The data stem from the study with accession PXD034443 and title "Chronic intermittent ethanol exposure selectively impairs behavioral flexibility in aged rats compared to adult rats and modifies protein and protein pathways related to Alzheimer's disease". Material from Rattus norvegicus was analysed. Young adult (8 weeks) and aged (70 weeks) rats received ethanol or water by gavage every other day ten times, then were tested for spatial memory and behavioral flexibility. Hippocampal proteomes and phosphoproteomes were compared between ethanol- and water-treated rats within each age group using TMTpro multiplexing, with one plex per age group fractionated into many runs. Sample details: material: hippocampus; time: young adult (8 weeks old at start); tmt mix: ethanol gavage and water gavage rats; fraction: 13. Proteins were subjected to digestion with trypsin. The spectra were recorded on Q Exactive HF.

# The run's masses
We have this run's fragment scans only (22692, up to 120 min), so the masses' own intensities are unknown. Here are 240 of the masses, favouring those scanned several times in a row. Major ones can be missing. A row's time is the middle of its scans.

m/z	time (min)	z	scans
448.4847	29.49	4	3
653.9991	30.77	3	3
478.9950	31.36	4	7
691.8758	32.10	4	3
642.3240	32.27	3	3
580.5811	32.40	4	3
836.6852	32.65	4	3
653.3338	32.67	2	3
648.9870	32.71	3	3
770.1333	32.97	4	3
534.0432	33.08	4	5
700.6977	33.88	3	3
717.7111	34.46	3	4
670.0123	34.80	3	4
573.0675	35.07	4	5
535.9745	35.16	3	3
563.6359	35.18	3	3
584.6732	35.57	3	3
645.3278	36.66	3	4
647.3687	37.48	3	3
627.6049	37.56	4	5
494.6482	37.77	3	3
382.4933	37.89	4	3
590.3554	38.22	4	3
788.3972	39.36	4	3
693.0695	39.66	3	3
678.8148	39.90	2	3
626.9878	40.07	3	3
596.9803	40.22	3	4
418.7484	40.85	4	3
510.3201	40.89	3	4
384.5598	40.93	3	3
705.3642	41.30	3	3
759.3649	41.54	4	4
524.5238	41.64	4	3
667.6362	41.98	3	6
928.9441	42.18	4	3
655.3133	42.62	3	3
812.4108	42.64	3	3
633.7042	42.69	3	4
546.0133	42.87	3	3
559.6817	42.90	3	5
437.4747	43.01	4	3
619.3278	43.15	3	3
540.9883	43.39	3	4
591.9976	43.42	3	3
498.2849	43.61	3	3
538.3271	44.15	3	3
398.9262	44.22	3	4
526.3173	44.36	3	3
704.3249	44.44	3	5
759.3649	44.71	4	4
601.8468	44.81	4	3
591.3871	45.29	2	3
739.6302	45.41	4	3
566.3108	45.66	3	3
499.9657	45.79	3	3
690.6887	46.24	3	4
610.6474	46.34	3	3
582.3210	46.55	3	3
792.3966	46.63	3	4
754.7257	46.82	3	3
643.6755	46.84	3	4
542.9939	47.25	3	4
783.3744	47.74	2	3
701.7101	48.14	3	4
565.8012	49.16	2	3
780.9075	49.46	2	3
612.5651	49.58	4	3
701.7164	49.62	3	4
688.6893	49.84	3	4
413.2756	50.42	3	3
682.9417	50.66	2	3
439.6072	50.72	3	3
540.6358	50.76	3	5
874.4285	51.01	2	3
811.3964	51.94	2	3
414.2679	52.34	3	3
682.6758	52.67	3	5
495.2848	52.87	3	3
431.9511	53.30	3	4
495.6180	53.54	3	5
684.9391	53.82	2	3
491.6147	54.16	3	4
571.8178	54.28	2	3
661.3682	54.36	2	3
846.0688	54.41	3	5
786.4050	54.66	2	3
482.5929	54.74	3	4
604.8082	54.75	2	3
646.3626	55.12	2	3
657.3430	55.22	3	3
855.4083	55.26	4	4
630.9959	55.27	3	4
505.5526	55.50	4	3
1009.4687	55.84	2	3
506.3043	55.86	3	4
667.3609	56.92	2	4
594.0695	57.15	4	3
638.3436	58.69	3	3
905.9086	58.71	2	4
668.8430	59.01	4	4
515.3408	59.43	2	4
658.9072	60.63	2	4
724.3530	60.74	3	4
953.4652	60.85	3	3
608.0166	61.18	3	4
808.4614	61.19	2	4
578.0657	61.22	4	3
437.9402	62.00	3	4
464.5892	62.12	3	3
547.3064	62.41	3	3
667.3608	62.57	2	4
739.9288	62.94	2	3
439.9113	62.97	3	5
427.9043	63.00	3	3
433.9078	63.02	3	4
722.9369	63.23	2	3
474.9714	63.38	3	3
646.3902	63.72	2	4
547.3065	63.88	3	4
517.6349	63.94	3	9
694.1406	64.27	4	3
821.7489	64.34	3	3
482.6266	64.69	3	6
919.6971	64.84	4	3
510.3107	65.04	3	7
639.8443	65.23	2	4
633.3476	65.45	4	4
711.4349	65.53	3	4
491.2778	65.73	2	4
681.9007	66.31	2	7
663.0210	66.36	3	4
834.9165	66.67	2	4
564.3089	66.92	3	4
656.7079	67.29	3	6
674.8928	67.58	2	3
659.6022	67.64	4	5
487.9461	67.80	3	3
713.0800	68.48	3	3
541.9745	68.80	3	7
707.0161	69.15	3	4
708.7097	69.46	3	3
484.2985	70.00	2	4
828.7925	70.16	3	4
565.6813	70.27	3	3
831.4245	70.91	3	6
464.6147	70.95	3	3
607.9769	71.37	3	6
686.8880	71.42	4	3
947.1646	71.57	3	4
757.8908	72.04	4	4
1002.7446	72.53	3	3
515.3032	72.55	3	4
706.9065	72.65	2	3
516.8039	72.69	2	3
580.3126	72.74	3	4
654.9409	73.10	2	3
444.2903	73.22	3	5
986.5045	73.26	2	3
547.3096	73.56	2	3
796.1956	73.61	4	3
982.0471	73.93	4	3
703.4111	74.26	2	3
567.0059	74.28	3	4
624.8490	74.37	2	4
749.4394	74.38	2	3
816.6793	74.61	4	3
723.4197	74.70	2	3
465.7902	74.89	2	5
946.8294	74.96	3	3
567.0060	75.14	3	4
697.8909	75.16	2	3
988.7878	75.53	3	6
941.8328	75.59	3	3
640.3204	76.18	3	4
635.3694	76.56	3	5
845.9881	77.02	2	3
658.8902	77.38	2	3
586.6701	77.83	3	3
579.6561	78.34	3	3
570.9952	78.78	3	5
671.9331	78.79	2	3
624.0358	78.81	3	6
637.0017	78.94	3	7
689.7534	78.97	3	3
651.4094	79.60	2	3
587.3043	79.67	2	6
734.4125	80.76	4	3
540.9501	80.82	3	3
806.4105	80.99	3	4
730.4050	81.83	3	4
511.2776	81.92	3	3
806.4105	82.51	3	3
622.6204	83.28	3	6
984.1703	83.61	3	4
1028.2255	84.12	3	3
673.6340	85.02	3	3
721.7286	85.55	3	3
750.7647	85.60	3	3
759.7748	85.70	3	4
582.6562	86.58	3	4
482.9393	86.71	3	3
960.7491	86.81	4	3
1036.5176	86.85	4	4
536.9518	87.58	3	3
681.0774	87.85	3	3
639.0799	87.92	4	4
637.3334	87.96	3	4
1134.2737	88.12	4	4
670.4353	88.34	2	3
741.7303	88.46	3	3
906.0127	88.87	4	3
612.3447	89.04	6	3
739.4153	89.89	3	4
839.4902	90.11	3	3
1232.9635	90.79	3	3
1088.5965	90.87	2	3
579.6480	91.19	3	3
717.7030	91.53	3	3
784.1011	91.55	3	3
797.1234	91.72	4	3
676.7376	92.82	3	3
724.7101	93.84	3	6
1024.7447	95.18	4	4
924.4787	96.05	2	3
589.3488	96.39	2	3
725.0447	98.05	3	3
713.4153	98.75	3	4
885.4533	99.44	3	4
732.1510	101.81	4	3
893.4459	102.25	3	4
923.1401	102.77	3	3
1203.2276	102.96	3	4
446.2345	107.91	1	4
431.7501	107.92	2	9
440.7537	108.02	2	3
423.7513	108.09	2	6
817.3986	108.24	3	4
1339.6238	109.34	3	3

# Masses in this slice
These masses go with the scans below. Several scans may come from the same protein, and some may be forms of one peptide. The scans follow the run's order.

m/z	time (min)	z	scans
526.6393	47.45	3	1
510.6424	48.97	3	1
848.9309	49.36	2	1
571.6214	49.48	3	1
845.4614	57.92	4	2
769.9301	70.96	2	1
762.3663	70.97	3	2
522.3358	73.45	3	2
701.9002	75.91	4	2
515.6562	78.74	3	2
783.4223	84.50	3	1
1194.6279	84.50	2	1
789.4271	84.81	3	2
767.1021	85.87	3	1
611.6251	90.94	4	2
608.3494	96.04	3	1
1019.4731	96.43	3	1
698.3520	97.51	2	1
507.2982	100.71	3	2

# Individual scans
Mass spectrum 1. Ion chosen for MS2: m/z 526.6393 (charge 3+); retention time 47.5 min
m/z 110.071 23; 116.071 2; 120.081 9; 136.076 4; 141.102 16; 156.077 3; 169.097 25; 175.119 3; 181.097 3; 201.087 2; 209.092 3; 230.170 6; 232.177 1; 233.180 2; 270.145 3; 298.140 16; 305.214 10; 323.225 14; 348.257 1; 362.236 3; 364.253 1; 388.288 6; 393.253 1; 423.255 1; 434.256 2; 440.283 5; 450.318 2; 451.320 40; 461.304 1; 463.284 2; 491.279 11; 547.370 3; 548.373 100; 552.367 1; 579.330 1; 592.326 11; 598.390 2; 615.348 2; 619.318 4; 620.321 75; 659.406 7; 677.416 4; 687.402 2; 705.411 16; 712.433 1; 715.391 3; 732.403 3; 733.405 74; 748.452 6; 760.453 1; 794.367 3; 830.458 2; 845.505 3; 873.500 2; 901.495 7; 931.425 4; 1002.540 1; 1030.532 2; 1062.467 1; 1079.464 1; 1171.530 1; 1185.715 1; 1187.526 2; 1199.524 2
Call: [TMTpro]-GEELPAEPK[TMTpro]
Chance of being right: 99%
Peaks accounted for: y1 451.320 | y2 548.373 | y3 677.416 | y4 748.452 | y5 845.505 | y5²⁺ 423.255 | b1 362.236 | b2 491.279 | b3 620.321 | b4 733.405 | b5 830.458 | b6 901.495 | b7 1030.532 | y3-H2O 659.406 | b4-H2O 715.391 | a2 463.284 | a3 592.326 | a4 705.411 | a6 873.500 | a7 1002.540 | internal PA-CO 141.102 | internal PA 169.097 | internal AE 201.087 | internal PAE 298.140 | tag ion 305.214

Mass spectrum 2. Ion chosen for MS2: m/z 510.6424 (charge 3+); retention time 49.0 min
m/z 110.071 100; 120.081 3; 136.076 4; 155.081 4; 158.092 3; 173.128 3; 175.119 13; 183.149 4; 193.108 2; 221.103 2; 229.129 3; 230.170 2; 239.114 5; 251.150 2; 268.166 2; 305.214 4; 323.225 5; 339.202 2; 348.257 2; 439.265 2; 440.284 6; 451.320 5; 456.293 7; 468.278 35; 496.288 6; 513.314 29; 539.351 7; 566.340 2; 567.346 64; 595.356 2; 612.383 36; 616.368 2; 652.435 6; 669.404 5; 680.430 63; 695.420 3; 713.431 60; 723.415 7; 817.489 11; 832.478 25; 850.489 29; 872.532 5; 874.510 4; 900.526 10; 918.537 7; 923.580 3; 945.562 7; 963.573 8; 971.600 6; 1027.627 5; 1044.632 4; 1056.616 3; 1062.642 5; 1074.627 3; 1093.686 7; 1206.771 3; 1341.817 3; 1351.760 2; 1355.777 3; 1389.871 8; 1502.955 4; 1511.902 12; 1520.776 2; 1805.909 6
Call: [TMTpro]-YVIHTVGPIAR
Chance of being right: 99%
Peaks accounted for: y1 175.119 | y4 456.293 | y5 513.314 | y6 612.383 | y7 713.431 | y8 850.489 | y9 963.573 | y10 1062.642 | b1 468.278 | b2 567.346 | b3 680.430 | b4 817.489 | b5 918.537 | b7 1074.627 | y1-NH3 158.092 | y2-NH3 229.129 | y4-NH3 439.265 | y5-NH3 496.288 | y6-NH3 595.356 | y7-H2O 695.420 | y8-H2O 832.478 | y9-H2O 945.562 | y10-H2O 1044.632 | b5-H2O 900.526 | b7-H2O 1056.616 | b10-H2O²⁺ 669.404 | a1 440.284 | a2 539.351 | a3 652.435 | internal GP 155.081 | internal HT-H2O 221.103 | internal HT 239.114 | internal IH 251.150 | internal GPI 268.166 | internal GPIA 339.202 | imm. H 110.071 | imm. Y 136.076 | tag ion 305.214

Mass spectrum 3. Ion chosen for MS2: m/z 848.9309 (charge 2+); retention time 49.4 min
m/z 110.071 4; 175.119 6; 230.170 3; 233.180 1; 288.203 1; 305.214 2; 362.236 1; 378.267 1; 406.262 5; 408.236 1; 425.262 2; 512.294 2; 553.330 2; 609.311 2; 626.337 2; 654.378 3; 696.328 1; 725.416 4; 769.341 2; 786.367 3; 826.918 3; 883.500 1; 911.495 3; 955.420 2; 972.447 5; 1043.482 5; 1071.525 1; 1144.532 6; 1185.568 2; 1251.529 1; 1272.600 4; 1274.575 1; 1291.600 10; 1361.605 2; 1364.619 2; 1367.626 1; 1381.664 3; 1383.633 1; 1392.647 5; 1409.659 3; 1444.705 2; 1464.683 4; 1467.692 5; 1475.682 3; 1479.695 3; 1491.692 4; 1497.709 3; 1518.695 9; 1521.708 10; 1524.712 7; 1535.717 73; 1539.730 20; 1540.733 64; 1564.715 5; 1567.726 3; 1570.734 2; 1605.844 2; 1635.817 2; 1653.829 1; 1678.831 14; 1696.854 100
Call: [TMTpro]-TFTAWC[Carbamidomethyl]NSHLR
Chance of being right: 99%
Peaks accounted for: y1 175.119 | y2 288.203 | y3 425.262 | y4 512.294 | y5 626.337 | y6 786.367 | y7 972.447 | y8 1043.482 | y9 1144.532 | y10 1291.600 | b1 406.262 | b2 553.330 | b3 654.378 | b4 725.416 | b5 911.495 | b6 1071.525 | b7 1185.568 | b8 1272.600 | b9 1409.659 | y3-NH3 408.236 | y5-NH3 609.311 | y6-NH3 769.341 | y7-NH3 955.420 | y10-NH3 1274.575 | b9-H2O²⁺ 696.328 | a1 378.267 | a5 883.500 | a9 1381.664 | precursor 1696.854 | imm. H 110.071 | tag ion 305.214

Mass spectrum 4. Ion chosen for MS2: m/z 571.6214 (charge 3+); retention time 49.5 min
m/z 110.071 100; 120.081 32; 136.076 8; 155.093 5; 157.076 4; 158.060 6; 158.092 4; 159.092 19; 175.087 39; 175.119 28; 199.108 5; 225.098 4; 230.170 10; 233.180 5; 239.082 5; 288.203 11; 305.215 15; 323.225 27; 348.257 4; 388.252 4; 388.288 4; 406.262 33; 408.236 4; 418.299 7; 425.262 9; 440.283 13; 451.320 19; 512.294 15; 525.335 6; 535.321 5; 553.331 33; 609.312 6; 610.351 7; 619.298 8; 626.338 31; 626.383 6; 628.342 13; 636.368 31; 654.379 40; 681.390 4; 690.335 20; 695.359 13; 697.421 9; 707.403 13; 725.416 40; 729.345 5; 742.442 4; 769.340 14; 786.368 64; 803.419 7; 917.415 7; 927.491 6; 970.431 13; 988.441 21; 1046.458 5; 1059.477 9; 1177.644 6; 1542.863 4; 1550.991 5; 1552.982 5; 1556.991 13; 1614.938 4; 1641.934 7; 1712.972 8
Compared with scan 3, this peptide measures about 16.00 Da heavier. The peaks in common include that scan's b3, b4, y1, y2, y3, y4, y5 and y6. Moved by the same mass: that scan's b5 to 927.491, y7 to 988.441, y8 to 1059.477.
Call: [TMTpro]-TFTAW[Oxidation]C[Carbamidomethyl]NSHLR
Chance of being right: 90%
Peaks accounted for: y1 175.119 | y2 288.203 | y3 425.262 | y4 512.294 | y5 626.338 | y6 786.368 | y7 988.441 | y8 1059.477 | b1 406.262 | b2 553.331 | b3 654.379 | b4 725.416 | b5 927.491 | y1-NH3 158.092 | y3-NH3 408.236 | y5-NH3 609.312 | y6-NH3 769.340 | y7-H2O 970.431 | b2-H2O 535.321 | b3-H2O 636.368 | b4-H2O 707.403 | a2 525.335 | a3 626.383 | a4 697.421 | internal SH 225.098 | imm. H 110.071 | imm. F 120.081 | imm. W 159.092 | tag ion 305.215

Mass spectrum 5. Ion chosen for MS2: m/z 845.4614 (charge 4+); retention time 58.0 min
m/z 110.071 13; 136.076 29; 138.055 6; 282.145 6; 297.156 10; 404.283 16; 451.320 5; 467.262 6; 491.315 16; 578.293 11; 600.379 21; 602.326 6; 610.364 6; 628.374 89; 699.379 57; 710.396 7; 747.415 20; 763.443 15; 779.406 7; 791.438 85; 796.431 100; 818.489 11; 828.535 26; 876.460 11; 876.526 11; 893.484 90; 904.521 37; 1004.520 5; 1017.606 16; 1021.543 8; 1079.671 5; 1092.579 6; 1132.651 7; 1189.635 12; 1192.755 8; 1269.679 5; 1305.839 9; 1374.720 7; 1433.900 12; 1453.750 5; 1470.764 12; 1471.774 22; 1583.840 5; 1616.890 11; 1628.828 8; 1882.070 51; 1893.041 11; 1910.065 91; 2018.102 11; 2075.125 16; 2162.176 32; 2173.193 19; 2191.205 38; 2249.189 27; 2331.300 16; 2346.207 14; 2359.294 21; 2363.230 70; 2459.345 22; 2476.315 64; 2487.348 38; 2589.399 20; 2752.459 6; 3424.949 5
Call: [TMTpro]-VSHYIINSSGPRPPVPPSPAQPPPGVSPSR
Chance of being right: 90%
Peaks accounted for: y6 602.326 | y7 699.379 | y8 796.431 | y9 893.484 | y10 1021.543 | y11 1092.579 | y12 1189.635 | y15 1470.764 | b1 404.283 | b2 491.315 | b3 628.374 | b4 791.438 | b5 904.521 | b6 1017.606 | y8-NH3 779.406 | y9-NH3 876.460 | y10-NH3 1004.520 | y15-NH3 1453.750 | b3-H2O 610.364 | a3 600.379 | a4 763.443 | a5 876.526 | internal PPS 282.145 | internal PAQ 297.156 | internal PPSPAQ 578.293 | imm. H 110.071 | imm. Y 136.076

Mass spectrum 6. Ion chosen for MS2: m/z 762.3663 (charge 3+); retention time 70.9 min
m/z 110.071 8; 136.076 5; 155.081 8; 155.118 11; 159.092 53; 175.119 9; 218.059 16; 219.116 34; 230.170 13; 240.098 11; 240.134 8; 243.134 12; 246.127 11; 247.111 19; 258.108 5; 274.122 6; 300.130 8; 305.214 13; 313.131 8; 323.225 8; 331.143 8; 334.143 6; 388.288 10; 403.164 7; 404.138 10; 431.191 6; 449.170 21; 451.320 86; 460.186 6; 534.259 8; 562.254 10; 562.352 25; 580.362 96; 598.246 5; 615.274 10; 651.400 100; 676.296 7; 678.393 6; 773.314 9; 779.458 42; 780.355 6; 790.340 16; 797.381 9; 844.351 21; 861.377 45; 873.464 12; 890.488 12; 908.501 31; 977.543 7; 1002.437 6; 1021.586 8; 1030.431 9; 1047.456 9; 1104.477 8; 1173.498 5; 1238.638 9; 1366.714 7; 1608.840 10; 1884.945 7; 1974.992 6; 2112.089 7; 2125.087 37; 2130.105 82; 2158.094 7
Call: M[Oxidation]VSDINNAWGC[Carbamidomethyl]LEQAEK[TMTpro]
Chance of being right: 99%
Peaks accounted for: y1 451.320 | y2 580.362 | y3 651.400 | y4 779.458 | y5 908.501 | y6 1021.586 | y8 1238.638 | b2 247.111 | b3 334.143 | b4 449.170 | b5 562.254 | b6 676.296 | b7 790.340 | b8 861.377 | b9 1047.456 | b10 1104.477 | y2-H2O 562.352 | y5-H2O 890.488 | b7-NH3 773.314 | b8-CH4SO 797.381 | b8-NH3 844.351 | b9-NH3 1030.431 | a2 219.116 | a5 534.259 | internal GC[Carbamidomethyl] 218.059 | internal EQ-H2O 240.098 | internal LE 243.134 | internal C[Carbamidomethyl]L-CO 246.127 | internal EQ 258.108 | internal C[Carbamidomethyl]L 274.122 | internal NNA 300.130 | internal GC[Carbamidomethyl]L 331.143 | internal C[Carbamidomethyl]LE 403.164 | internal WGC[Carbamidomethyl] 404.138 | internal GC[Carbamidomethyl]LE 460.186 | imm. W 159.092 | tag ion 305.214

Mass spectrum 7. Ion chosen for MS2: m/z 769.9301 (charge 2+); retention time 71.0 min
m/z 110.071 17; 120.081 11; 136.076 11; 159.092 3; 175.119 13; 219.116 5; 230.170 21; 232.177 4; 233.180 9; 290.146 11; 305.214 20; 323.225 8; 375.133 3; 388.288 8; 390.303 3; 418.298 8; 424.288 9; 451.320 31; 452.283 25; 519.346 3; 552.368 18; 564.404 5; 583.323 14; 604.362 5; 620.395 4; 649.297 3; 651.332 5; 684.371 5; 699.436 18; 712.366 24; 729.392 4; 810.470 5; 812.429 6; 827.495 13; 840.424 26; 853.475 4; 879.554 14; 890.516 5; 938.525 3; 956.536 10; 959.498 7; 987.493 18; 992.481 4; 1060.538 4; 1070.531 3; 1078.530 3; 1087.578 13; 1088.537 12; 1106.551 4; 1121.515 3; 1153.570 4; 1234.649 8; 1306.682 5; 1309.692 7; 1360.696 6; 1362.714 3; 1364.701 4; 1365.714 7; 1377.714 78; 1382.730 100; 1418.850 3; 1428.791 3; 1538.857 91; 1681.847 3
Call: [TMTpro]-FMEQFTK[TMTpro]
Chance of being right: 99%
Peaks accounted for: y1 451.320 | y2 552.368 | y3 699.436 | y4 827.495 | y5 956.536 | y6 1087.578 | b1 452.283 | b2 583.323 | b3 712.366 | b4 840.424 | b5 987.493 | b6 1088.537 | y4-NH3 810.470 | y5-H2O 938.525 | b6-H2O 1070.531 | a1 424.288 | a3 684.371 | a4 812.429 | a5 959.498 | precursor 1538.857 | imm. F 120.081 | tag ion 305.214

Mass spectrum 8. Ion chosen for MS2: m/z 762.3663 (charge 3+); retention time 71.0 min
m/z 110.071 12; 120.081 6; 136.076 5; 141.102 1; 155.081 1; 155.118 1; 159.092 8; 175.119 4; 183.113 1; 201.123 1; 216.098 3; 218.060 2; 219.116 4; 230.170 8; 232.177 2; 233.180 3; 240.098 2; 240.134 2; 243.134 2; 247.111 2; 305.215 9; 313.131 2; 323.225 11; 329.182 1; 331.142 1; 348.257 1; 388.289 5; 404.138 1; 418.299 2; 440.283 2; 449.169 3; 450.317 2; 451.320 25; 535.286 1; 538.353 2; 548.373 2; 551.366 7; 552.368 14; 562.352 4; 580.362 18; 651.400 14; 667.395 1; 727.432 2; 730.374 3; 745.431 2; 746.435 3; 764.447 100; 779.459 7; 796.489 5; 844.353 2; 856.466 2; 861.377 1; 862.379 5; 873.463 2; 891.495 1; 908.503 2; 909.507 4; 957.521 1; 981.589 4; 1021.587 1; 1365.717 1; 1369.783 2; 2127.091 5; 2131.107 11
Same precursor as scan 6 and at about the same time. The peaks in common include that scan's b4, b8, y1, y2, y3, y4, y5 and y6.
Call: M[Oxidation]VSDINNAWGC[Carbamidomethyl]LEQAEK[TMTpro]
Chance of being right: 99%
Peaks accounted for: y1 451.320 | y2 580.362 | y3 651.400 | y4 779.459 | y5 908.503 | y6 1021.587 | b2 247.111 | b4 449.169 | b8 861.377 | y2-H2O 562.352 | b2-CH4SO 183.113 | b8-NH3 844.353 | a2 219.116 | internal GC[Carbamidomethyl]L 331.142 | internal WGC[Carbamidomethyl] 404.138 | imm. W 159.092 | tag ion 305.215

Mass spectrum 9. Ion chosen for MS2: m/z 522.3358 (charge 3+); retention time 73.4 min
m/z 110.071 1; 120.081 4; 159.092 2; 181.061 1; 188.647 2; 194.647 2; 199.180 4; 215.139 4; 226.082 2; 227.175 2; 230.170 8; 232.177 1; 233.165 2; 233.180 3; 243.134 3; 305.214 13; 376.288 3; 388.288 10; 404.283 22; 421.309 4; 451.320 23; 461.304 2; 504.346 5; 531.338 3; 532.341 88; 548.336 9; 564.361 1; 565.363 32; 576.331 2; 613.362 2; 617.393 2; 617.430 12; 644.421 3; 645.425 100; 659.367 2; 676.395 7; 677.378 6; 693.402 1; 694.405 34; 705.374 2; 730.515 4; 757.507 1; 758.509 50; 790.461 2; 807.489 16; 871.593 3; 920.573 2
Call: [TMTpro]-VQILIENK[TMTpro]
Chance of being right: 85%
Runners-up: [TMTpro]-VQILLENK[TMTpro] (15%)
Peaks accounted for (best match): y1 451.320 | y2 565.363 | y3 694.405 | y4 807.489 | y5 920.573 | b1 404.283 | b2 532.341 | b3 645.425 | b4 758.509 | b5 871.593 | y2-NH3 548.336 | y3-H2O 676.395 | y3-NH3 677.378 | y4-NH3 790.461 | a1 376.288 | a2 504.346 | a3 617.430 | a4 730.515 | internal IL-CO 199.180 | internal IE-CO 215.139 | internal IL 227.175 | internal IE 243.134 | tag ion 305.214

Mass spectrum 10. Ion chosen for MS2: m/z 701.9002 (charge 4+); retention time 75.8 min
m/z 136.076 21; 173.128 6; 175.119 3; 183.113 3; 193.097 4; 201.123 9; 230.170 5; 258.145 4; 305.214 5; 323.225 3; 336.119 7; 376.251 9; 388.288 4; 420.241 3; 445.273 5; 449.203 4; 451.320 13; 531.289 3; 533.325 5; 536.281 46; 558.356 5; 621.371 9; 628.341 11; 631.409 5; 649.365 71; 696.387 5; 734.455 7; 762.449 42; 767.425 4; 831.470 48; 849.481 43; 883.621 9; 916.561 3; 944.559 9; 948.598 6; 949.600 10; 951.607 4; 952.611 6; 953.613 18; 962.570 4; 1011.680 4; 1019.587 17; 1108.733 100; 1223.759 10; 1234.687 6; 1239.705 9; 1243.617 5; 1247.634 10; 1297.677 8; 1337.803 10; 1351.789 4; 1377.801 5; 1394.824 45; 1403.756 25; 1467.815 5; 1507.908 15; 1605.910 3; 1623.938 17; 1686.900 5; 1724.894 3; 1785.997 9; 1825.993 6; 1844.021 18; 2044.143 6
Call: [TMTpro]-AC[Carbamidomethyl]LISLGYDIGNDPQK[TMTpro]K[TMTpro]
Chance of being right: 99%
Peaks accounted for: y1 451.320 | y2 883.621 | y3 1011.680 | y4 1108.733 | y5 1223.759 | y6 1337.803 | y7 1394.824 | y8 1507.908 | y10 1785.997 | b1 376.251 | b2 536.281 | b3 649.365 | b4 762.449 | b5 849.481 | b6 962.570 | b7 1019.587 | b9 1297.677 | y7-NH3 1377.801 | y9-NH3 1605.910 | y11-NH3 1825.993 | b5-H2O 831.470 | b6-H2O 944.559 | a3 621.371 | a4 734.455 | internal IS-CO 173.128 | internal IS-H2O 183.113 | internal IS 201.123 | internal SLG 258.145 | internal GYD 336.119 | internal LGYD 449.203 | imm. Y 136.076 | tag ion 305.214

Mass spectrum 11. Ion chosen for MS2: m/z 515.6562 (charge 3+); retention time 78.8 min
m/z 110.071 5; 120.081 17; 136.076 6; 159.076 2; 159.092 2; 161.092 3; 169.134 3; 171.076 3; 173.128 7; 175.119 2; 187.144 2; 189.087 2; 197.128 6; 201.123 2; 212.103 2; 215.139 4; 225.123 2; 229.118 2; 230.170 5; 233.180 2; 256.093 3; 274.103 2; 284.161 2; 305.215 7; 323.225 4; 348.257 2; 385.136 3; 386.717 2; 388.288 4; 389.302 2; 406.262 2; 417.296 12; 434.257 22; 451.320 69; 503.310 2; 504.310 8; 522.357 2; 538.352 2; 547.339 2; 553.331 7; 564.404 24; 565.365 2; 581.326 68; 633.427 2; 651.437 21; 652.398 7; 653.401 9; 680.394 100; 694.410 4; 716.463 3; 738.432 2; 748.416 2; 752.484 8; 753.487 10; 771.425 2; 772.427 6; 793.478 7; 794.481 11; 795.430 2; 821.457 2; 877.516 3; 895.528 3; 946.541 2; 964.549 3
Call: [TMTpro]-EFVITSLK[TMTpro]
Chance of being right: 99%
Peaks accounted for: y1 451.320 | y2 564.404 | y3 651.437 | y4 752.484 | b1 434.257 | b2 581.326 | b3 680.394 | b4 793.478 | y3-H2O 633.427 | a1 406.262 | a2 553.331 | a3 652.398 | internal TS-CO 161.092 | internal TS-H2O 171.076 | internal SL-CO 173.128 | internal IT-CO 187.144 | internal TS 189.087 | internal IT-H2O 197.128 | internal SL 201.123 | internal IT 215.139 | imm. F 120.081 | tag ion 305.215

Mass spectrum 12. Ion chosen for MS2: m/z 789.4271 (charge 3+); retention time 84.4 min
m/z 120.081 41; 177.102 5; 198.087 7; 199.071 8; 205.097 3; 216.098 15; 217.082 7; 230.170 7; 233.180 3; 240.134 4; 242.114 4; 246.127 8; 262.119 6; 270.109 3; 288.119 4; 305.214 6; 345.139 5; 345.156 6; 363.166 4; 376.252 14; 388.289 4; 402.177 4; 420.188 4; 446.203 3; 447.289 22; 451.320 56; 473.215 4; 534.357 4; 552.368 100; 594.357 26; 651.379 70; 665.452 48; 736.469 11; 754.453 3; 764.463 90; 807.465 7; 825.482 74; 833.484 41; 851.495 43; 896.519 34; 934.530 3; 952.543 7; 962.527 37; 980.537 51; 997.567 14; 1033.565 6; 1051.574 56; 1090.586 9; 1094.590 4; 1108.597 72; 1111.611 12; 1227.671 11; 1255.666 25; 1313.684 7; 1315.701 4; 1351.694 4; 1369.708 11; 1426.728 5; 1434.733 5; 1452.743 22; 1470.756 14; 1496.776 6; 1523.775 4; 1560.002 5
Call: [TMTpro]-AAFGLSEAGFNTAC[Carbamidomethyl]LTK[TMTpro]
Chance of being right: 99%
Peaks accounted for: y1 451.320 | y2 552.368 | y3 665.452 | y4 825.482 | y5 896.519 | y6 997.567 | y7 1111.611 | y9 1315.701 | b1 376.252 | b2 447.289 | b3 594.357 | b4 651.379 | b5 764.463 | b6 851.495 | b7 980.537 | b8 1051.574 | b9 1108.597 | b10 1255.666 | b11 1369.708 | b12 1470.756 | y2-H2O 534.357 | y4-H2O 807.465 | y7-NH3 1094.590 | b6-H2O 833.484 | b7-H2O 962.527 | b8-H2O 1033.565 | b9-H2O 1090.586 | b11-H2O 1351.694 | b12-H2O 1452.743 | b13-H2O 1523.775 | a5 736.469 | a7 952.543 | a10 1227.671 | internal FG-CO 177.102 | internal NT-H2O 198.087 | internal SE-H2O 199.071 | internal FG 205.097 | internal NT 216.098 | internal SE 217.082 | internal FN 262.119 | internal SEA-H2O 270.109 | internal SEA 288.119 | internal SEAG 345.139 | internal AC[Carbamidomethyl]L 345.156 | internal FNT 363.166 | internal GFNT 420.188 | imm. F 120.081 | tag ion 305.214

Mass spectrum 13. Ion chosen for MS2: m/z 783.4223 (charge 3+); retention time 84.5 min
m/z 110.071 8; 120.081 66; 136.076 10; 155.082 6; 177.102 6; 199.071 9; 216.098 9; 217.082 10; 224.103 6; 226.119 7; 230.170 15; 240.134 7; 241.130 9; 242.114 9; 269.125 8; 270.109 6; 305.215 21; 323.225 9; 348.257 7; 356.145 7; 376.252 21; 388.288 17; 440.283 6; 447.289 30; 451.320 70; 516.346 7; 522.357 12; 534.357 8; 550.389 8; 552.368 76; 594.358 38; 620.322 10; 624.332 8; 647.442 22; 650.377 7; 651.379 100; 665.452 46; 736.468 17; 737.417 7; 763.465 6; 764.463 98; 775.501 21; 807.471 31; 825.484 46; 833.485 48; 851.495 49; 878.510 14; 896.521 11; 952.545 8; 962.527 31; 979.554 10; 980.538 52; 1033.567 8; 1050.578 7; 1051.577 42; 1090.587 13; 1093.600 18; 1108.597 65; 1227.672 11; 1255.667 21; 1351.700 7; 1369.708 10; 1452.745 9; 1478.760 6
Compared with scan 12, this peptide measures about 18.01 Da lighter. The peaks in common include scan 12's b9, b10, b11, y1, y2, y3, y4 and y5. Shifted by that mass: that scan's b12 to 1452.745, y6 to 979.554, y7 to 1093.600.
Call: [TMTpro]-AAFGLSEAGFNT[Dehydrated]AC[Carbamidomethyl]LTK[TMTpro]
Chance of being right: 85%
Peaks accounted for: y1 451.320 | y2 552.368 | y3 665.452 | y4 825.484 | y5 896.521 | y6 979.554 | y7 1093.600 | b1 376.252 | b2 447.289 | b3 594.358 | b4 651.379 | b5 764.463 | b6 851.495 | b7 980.538 | b8 1051.577 | b9 1108.597 | b10 1255.667 | b11 1369.708 | b12 1452.745 | y2-H2O 534.357 | y3-H2O 647.442 | y4-H2O 807.471 | y5-H2O 878.510 | b6-H2O 833.485 | b7-H2O 962.527 | b8-H2O 1033.567 | b9-H2O 1090.587 | b11-H2O 1351.700 | a1 348.257 | a5 736.468 | a7 952.545 | a10 1227.672 | internal T[Dehydrated]A 155.082 | internal SE-H2O 199.071 | internal SE 217.082 | internal NT[Dehydrated]A 269.125 | imm. F 120.081 | tag ion 305.215

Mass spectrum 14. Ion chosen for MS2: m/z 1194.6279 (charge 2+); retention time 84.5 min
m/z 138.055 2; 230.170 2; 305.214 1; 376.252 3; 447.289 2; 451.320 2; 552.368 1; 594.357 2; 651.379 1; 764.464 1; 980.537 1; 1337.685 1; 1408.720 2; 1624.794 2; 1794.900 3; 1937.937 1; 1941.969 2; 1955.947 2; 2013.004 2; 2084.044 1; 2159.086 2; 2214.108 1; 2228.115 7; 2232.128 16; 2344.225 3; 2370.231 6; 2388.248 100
Call: no peptide assigned

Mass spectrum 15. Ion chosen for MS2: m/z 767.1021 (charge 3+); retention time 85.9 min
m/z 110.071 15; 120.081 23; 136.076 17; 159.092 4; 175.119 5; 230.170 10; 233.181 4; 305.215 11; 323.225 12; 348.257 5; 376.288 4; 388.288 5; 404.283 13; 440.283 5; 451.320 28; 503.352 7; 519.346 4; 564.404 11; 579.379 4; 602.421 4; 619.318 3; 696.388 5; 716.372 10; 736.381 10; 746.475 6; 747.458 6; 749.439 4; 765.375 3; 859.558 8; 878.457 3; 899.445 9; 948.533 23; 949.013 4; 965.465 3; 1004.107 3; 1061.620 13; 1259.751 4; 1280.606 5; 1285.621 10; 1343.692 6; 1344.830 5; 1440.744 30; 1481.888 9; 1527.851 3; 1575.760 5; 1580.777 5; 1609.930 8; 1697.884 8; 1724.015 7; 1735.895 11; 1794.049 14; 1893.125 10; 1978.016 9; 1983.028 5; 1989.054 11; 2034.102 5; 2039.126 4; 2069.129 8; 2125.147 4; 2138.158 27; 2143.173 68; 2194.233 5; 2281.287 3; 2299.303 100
Call: [TMTpro]-VVVSGLPPSGSWQDLK[TMTpro] plus a sodium ion in place of a proton (+21.982 Da), site not determined
Chance of being right: 90%
Peaks accounted for: y1 451.320 | y2 564.404 | y9 1343.692 | y10 1440.744 | y13 1697.884 | b1 404.283 | b2 503.352 | b3 602.421 | b5 746.475 | b6 859.558 | b14 1735.895 | a1 376.288 | precursor 2299.303 | imm. W 159.092 | tag ion 305.215

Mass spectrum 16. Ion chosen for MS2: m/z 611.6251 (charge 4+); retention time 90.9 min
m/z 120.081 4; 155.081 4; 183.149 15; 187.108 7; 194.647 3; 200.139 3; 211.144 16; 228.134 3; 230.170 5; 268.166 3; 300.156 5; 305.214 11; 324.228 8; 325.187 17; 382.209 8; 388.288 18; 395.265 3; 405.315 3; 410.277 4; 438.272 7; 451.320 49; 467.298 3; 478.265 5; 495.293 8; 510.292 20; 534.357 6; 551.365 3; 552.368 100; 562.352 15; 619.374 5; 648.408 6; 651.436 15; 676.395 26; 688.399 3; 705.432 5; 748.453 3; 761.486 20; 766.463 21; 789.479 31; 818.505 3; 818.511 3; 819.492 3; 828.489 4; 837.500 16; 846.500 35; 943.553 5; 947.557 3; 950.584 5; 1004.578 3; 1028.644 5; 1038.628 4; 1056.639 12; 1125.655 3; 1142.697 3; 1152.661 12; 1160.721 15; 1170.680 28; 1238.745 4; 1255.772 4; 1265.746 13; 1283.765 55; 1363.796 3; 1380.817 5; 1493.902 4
Call: [TMTpro]-SNVPK[TMTpro]VM[Oxidation]ILITDGK[TMTpro]
Chance of being right: 40%
Peaks accounted for: y1 451.320 | y5 837.500 | y6 950.584 | b7 1380.817 | b8 1493.902 | y5-H2O 819.492 | b7-NH3 1363.796 | tag ion 305.214

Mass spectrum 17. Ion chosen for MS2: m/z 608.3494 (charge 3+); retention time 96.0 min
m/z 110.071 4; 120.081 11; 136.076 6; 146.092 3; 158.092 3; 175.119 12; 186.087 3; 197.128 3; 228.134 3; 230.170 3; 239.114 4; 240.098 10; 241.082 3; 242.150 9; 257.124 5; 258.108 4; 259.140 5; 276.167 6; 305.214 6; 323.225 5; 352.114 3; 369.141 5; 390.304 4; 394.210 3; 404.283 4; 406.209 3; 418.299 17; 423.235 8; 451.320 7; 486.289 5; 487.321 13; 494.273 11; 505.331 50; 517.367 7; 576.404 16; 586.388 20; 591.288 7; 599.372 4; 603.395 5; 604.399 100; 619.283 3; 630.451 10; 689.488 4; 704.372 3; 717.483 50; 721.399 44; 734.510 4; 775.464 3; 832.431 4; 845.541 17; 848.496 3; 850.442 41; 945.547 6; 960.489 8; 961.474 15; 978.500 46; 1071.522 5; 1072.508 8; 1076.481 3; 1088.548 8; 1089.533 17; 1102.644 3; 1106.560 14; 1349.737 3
Call: [TMTpro]-LSVLQQELNAFTR
Chance of being right: 99%
Peaks accounted for: y1 175.119 | y2 276.167 | y3 423.235 | y4 494.273 | y6 721.399 | y7 850.442 | y8 978.500 | y9 1106.560 | b1 418.299 | b2 505.331 | b3 604.399 | b4 717.483 | b5 845.541 | b7 1102.644 | y1-NH3 158.092 | y2-NH3 259.140 | y3-NH3 406.209 | y5-NH3 591.288 | y6-NH3 704.372 | y7-H2O 832.431 | y8-H2O 960.489 | y8-NH3 961.474 | y9-H2O 1088.548 | y9-NH3 1089.533 | b2-H2O 487.321 | b3-H2O 586.388 | a1 390.304 | a3 576.404 | a4 689.488 | internal NA 186.087 | internal LN 228.134 | internal QE-H2O 240.098 | internal LQ 242.150 | internal QQ 257.124 | internal QE 258.108 | imm. F 120.081 | tag ion 305.214

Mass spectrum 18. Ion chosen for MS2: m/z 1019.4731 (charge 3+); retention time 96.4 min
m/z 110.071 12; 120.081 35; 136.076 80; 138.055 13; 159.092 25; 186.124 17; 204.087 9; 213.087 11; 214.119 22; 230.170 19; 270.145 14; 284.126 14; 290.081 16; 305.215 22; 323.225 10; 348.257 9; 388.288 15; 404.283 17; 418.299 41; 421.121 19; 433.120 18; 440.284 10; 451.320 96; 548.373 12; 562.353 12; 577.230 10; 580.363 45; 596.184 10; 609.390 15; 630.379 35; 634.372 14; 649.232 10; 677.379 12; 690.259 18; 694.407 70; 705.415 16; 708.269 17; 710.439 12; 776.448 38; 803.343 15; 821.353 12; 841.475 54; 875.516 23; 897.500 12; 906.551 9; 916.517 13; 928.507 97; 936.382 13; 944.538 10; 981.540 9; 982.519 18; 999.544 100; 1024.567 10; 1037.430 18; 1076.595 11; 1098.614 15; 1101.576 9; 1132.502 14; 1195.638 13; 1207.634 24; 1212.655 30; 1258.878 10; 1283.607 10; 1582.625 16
Call: TSVC[Carbamidomethyl]EMLDTLSDDDYVNVASFNEK[TMTpro]
Chance of being right: 99%
Peaks accounted for: y1 451.320 | y2 580.363 | y3 694.407 | y4 841.475 | y5 928.507 | y6 999.544 | y7 1098.614 | y8 1212.655 | b5 577.230 | b6 708.269 | b7 821.353 | b8 936.382 | b9 1037.430 | b14 1582.625 | y2-H2O 562.353 | y3-NH3 677.379 | y6-H2O 981.540 | y6-NH3 982.519 | y8-NH3 1195.638 | b3-H2O 270.145 | b6-H2O 690.259 | b7-H2O 803.343 | b10-H2O 1132.502 | internal VN-CO 186.124 | internal VN 214.119 | internal C[Carbamidomethyl]E 290.081 | internal C[Carbamidomethyl]EM 421.121 | internal SDDD 433.120 | imm. F 120.081 | imm. Y 136.076 | tag ion 305.215

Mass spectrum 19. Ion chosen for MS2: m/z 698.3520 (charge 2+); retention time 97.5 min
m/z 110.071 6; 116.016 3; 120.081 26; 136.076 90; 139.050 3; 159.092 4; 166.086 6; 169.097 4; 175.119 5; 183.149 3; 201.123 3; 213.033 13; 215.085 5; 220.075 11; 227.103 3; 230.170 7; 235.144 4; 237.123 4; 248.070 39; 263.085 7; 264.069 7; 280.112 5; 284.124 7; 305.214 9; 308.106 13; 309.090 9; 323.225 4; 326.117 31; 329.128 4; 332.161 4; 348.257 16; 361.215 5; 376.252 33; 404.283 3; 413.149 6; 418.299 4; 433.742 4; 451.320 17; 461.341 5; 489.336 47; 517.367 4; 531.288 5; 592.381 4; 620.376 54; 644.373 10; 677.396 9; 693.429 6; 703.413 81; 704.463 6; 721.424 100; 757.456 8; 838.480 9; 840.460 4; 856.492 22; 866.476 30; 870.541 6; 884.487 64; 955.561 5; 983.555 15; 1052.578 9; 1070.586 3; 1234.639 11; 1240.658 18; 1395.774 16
Call: [TMTpro]-AIMTYVSC[Carbamidomethyl]F
Chance of being right: 99%
Peaks accounted for: y1 166.086 | y2 326.117 | y3 413.149 | b1 376.252 | b2 489.336 | b3 620.376 | b4 721.424 | b5 884.487 | b6 983.555 | b7 1070.586 | y2-H2O 308.106 | b4-H2O 703.413 | b5-H2O 866.476 | b7-H2O 1052.578 | a1 348.257 | a2 461.341 | a3 592.381 | a4 693.429 | a5 856.492 | a6 955.561 | internal SC[Carbamidomethyl]-CO 220.075 | internal SC[Carbamidomethyl] 248.070 | imm. F 120.081 | imm. Y 136.076 | tag ion 305.214

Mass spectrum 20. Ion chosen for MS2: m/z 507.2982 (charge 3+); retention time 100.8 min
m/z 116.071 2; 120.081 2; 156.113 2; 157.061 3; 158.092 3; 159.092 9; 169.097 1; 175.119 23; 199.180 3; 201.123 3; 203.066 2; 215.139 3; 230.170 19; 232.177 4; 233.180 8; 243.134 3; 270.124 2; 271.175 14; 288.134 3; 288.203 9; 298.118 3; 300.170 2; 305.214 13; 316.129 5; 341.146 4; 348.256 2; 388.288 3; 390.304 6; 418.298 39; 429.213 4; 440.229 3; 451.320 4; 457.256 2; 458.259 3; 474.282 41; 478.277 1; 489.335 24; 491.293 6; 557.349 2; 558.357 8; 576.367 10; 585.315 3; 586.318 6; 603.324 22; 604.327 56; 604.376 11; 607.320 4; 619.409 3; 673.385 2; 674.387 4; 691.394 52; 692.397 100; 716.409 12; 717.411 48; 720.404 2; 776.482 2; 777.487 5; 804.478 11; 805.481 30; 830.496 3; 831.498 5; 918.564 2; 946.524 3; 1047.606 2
Call: [TMTpro]-LASDLLEWIR
Chance of being right: 99%
Peaks accounted for: y1 175.119 | y2 288.203 | y3 474.282 | y4 603.324 | y5 716.409 | b1 418.298 | b2 489.335 | b3 576.367 | b4 691.394 | b5 804.478 | y1-NH3 158.092 | y2-NH3 271.175 | y3-NH3 457.256 | y4-H2O 585.315 | b3-H2O 558.357 | b4-H2O 673.385 | a1 390.304 | a5 776.482 | internal SD 203.066 | internal LE-CO 215.139 | internal LE 243.134 | internal EW-CO 288.134 | internal EW-H2O 298.118 | internal WI 300.170 | internal EW 316.129 | internal LEW 429.213 | imm. W 159.092 | tag ion 305.214

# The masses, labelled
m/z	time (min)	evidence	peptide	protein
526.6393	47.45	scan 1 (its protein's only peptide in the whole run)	[TMTpro]-GEELPAEPK[TMTpro]	Ptprc (rests on one peptide)
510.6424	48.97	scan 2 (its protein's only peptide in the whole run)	[TMTpro]-YVIHTVGPIAR	Macrod2 (rests on one peptide)
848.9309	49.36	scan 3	[TMTpro]-TFTAWC[Carbamidomethyl]NSHLR	Actn1 (or a close relative)
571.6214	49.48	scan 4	[TMTpro]-TFTAW[Oxidation]C[Carbamidomethyl]NSHLR	Actn1 (or a close relative)
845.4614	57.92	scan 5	[TMTpro]-VSHYIINSSGPRPPVPPSPAQPPPGVSPSR	Crk
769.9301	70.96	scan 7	[TMTpro]-FMEQFTK[TMTpro]	Hip1
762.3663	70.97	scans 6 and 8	M[Oxidation]VSDINNAWGC[Carbamidomethyl]LEQAEK[TMTpro]	Actn1
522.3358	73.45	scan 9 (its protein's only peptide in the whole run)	[TMTpro]-VQILIENK[TMTpro]	Sgsm1 (rests on one peptide)
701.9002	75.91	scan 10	[TMTpro]-AC[Carbamidomethyl]LISLGYDIGNDPQK[TMTpro]K[TMTpro]	a variant or close relative of Actn1
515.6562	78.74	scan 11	[TMTpro]-EFVITSLK[TMTpro]	Atp13a1
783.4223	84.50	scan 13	[TMTpro]-AAFGLSEAGFNT[Dehydrated]AC[Carbamidomethyl]LTK[TMTpro]	Sdha
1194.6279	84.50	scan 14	not assigned	-
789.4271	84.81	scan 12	[TMTpro]-AAFGLSEAGFNTAC[Carbamidomethyl]LTK[TMTpro]	Sdha
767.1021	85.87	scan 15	[TMTpro]-VVVSGLPPSGSWQDLK[TMTpro] with a sodium ion in place of a proton (+21.982 Da); the site is not settled	Srsf1
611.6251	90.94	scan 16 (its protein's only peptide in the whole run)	[TMTpro]-SNVPK[TMTpro]VM[Oxidation]ILITDGK[TMTpro] (only a guess)	Col12a1, if the peptide is right (rests on one peptide)
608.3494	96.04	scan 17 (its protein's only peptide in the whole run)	[TMTpro]-LSVLQQELNAFTR	Mtcl2 (rests on one peptide)
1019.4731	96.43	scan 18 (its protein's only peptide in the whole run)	TSVC[Carbamidomethyl]EMLDTLSDDDYVNVASFNEK[TMTpro]	Cacna2d2 (rests on one peptide)
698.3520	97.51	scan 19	[TMTpro]-AIMTYVSC[Carbamidomethyl]F	a variant or close relative of Actn1
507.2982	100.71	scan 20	[TMTpro]-LASDLLEWIR	Actn1 (or a close relative)

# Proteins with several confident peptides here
- Scans 3, 4, 6, 8, 10, 19 and 20: 5 peptides of Alpha-actinin-1 (Actn1, Q9Z1P2) or of its close relatives.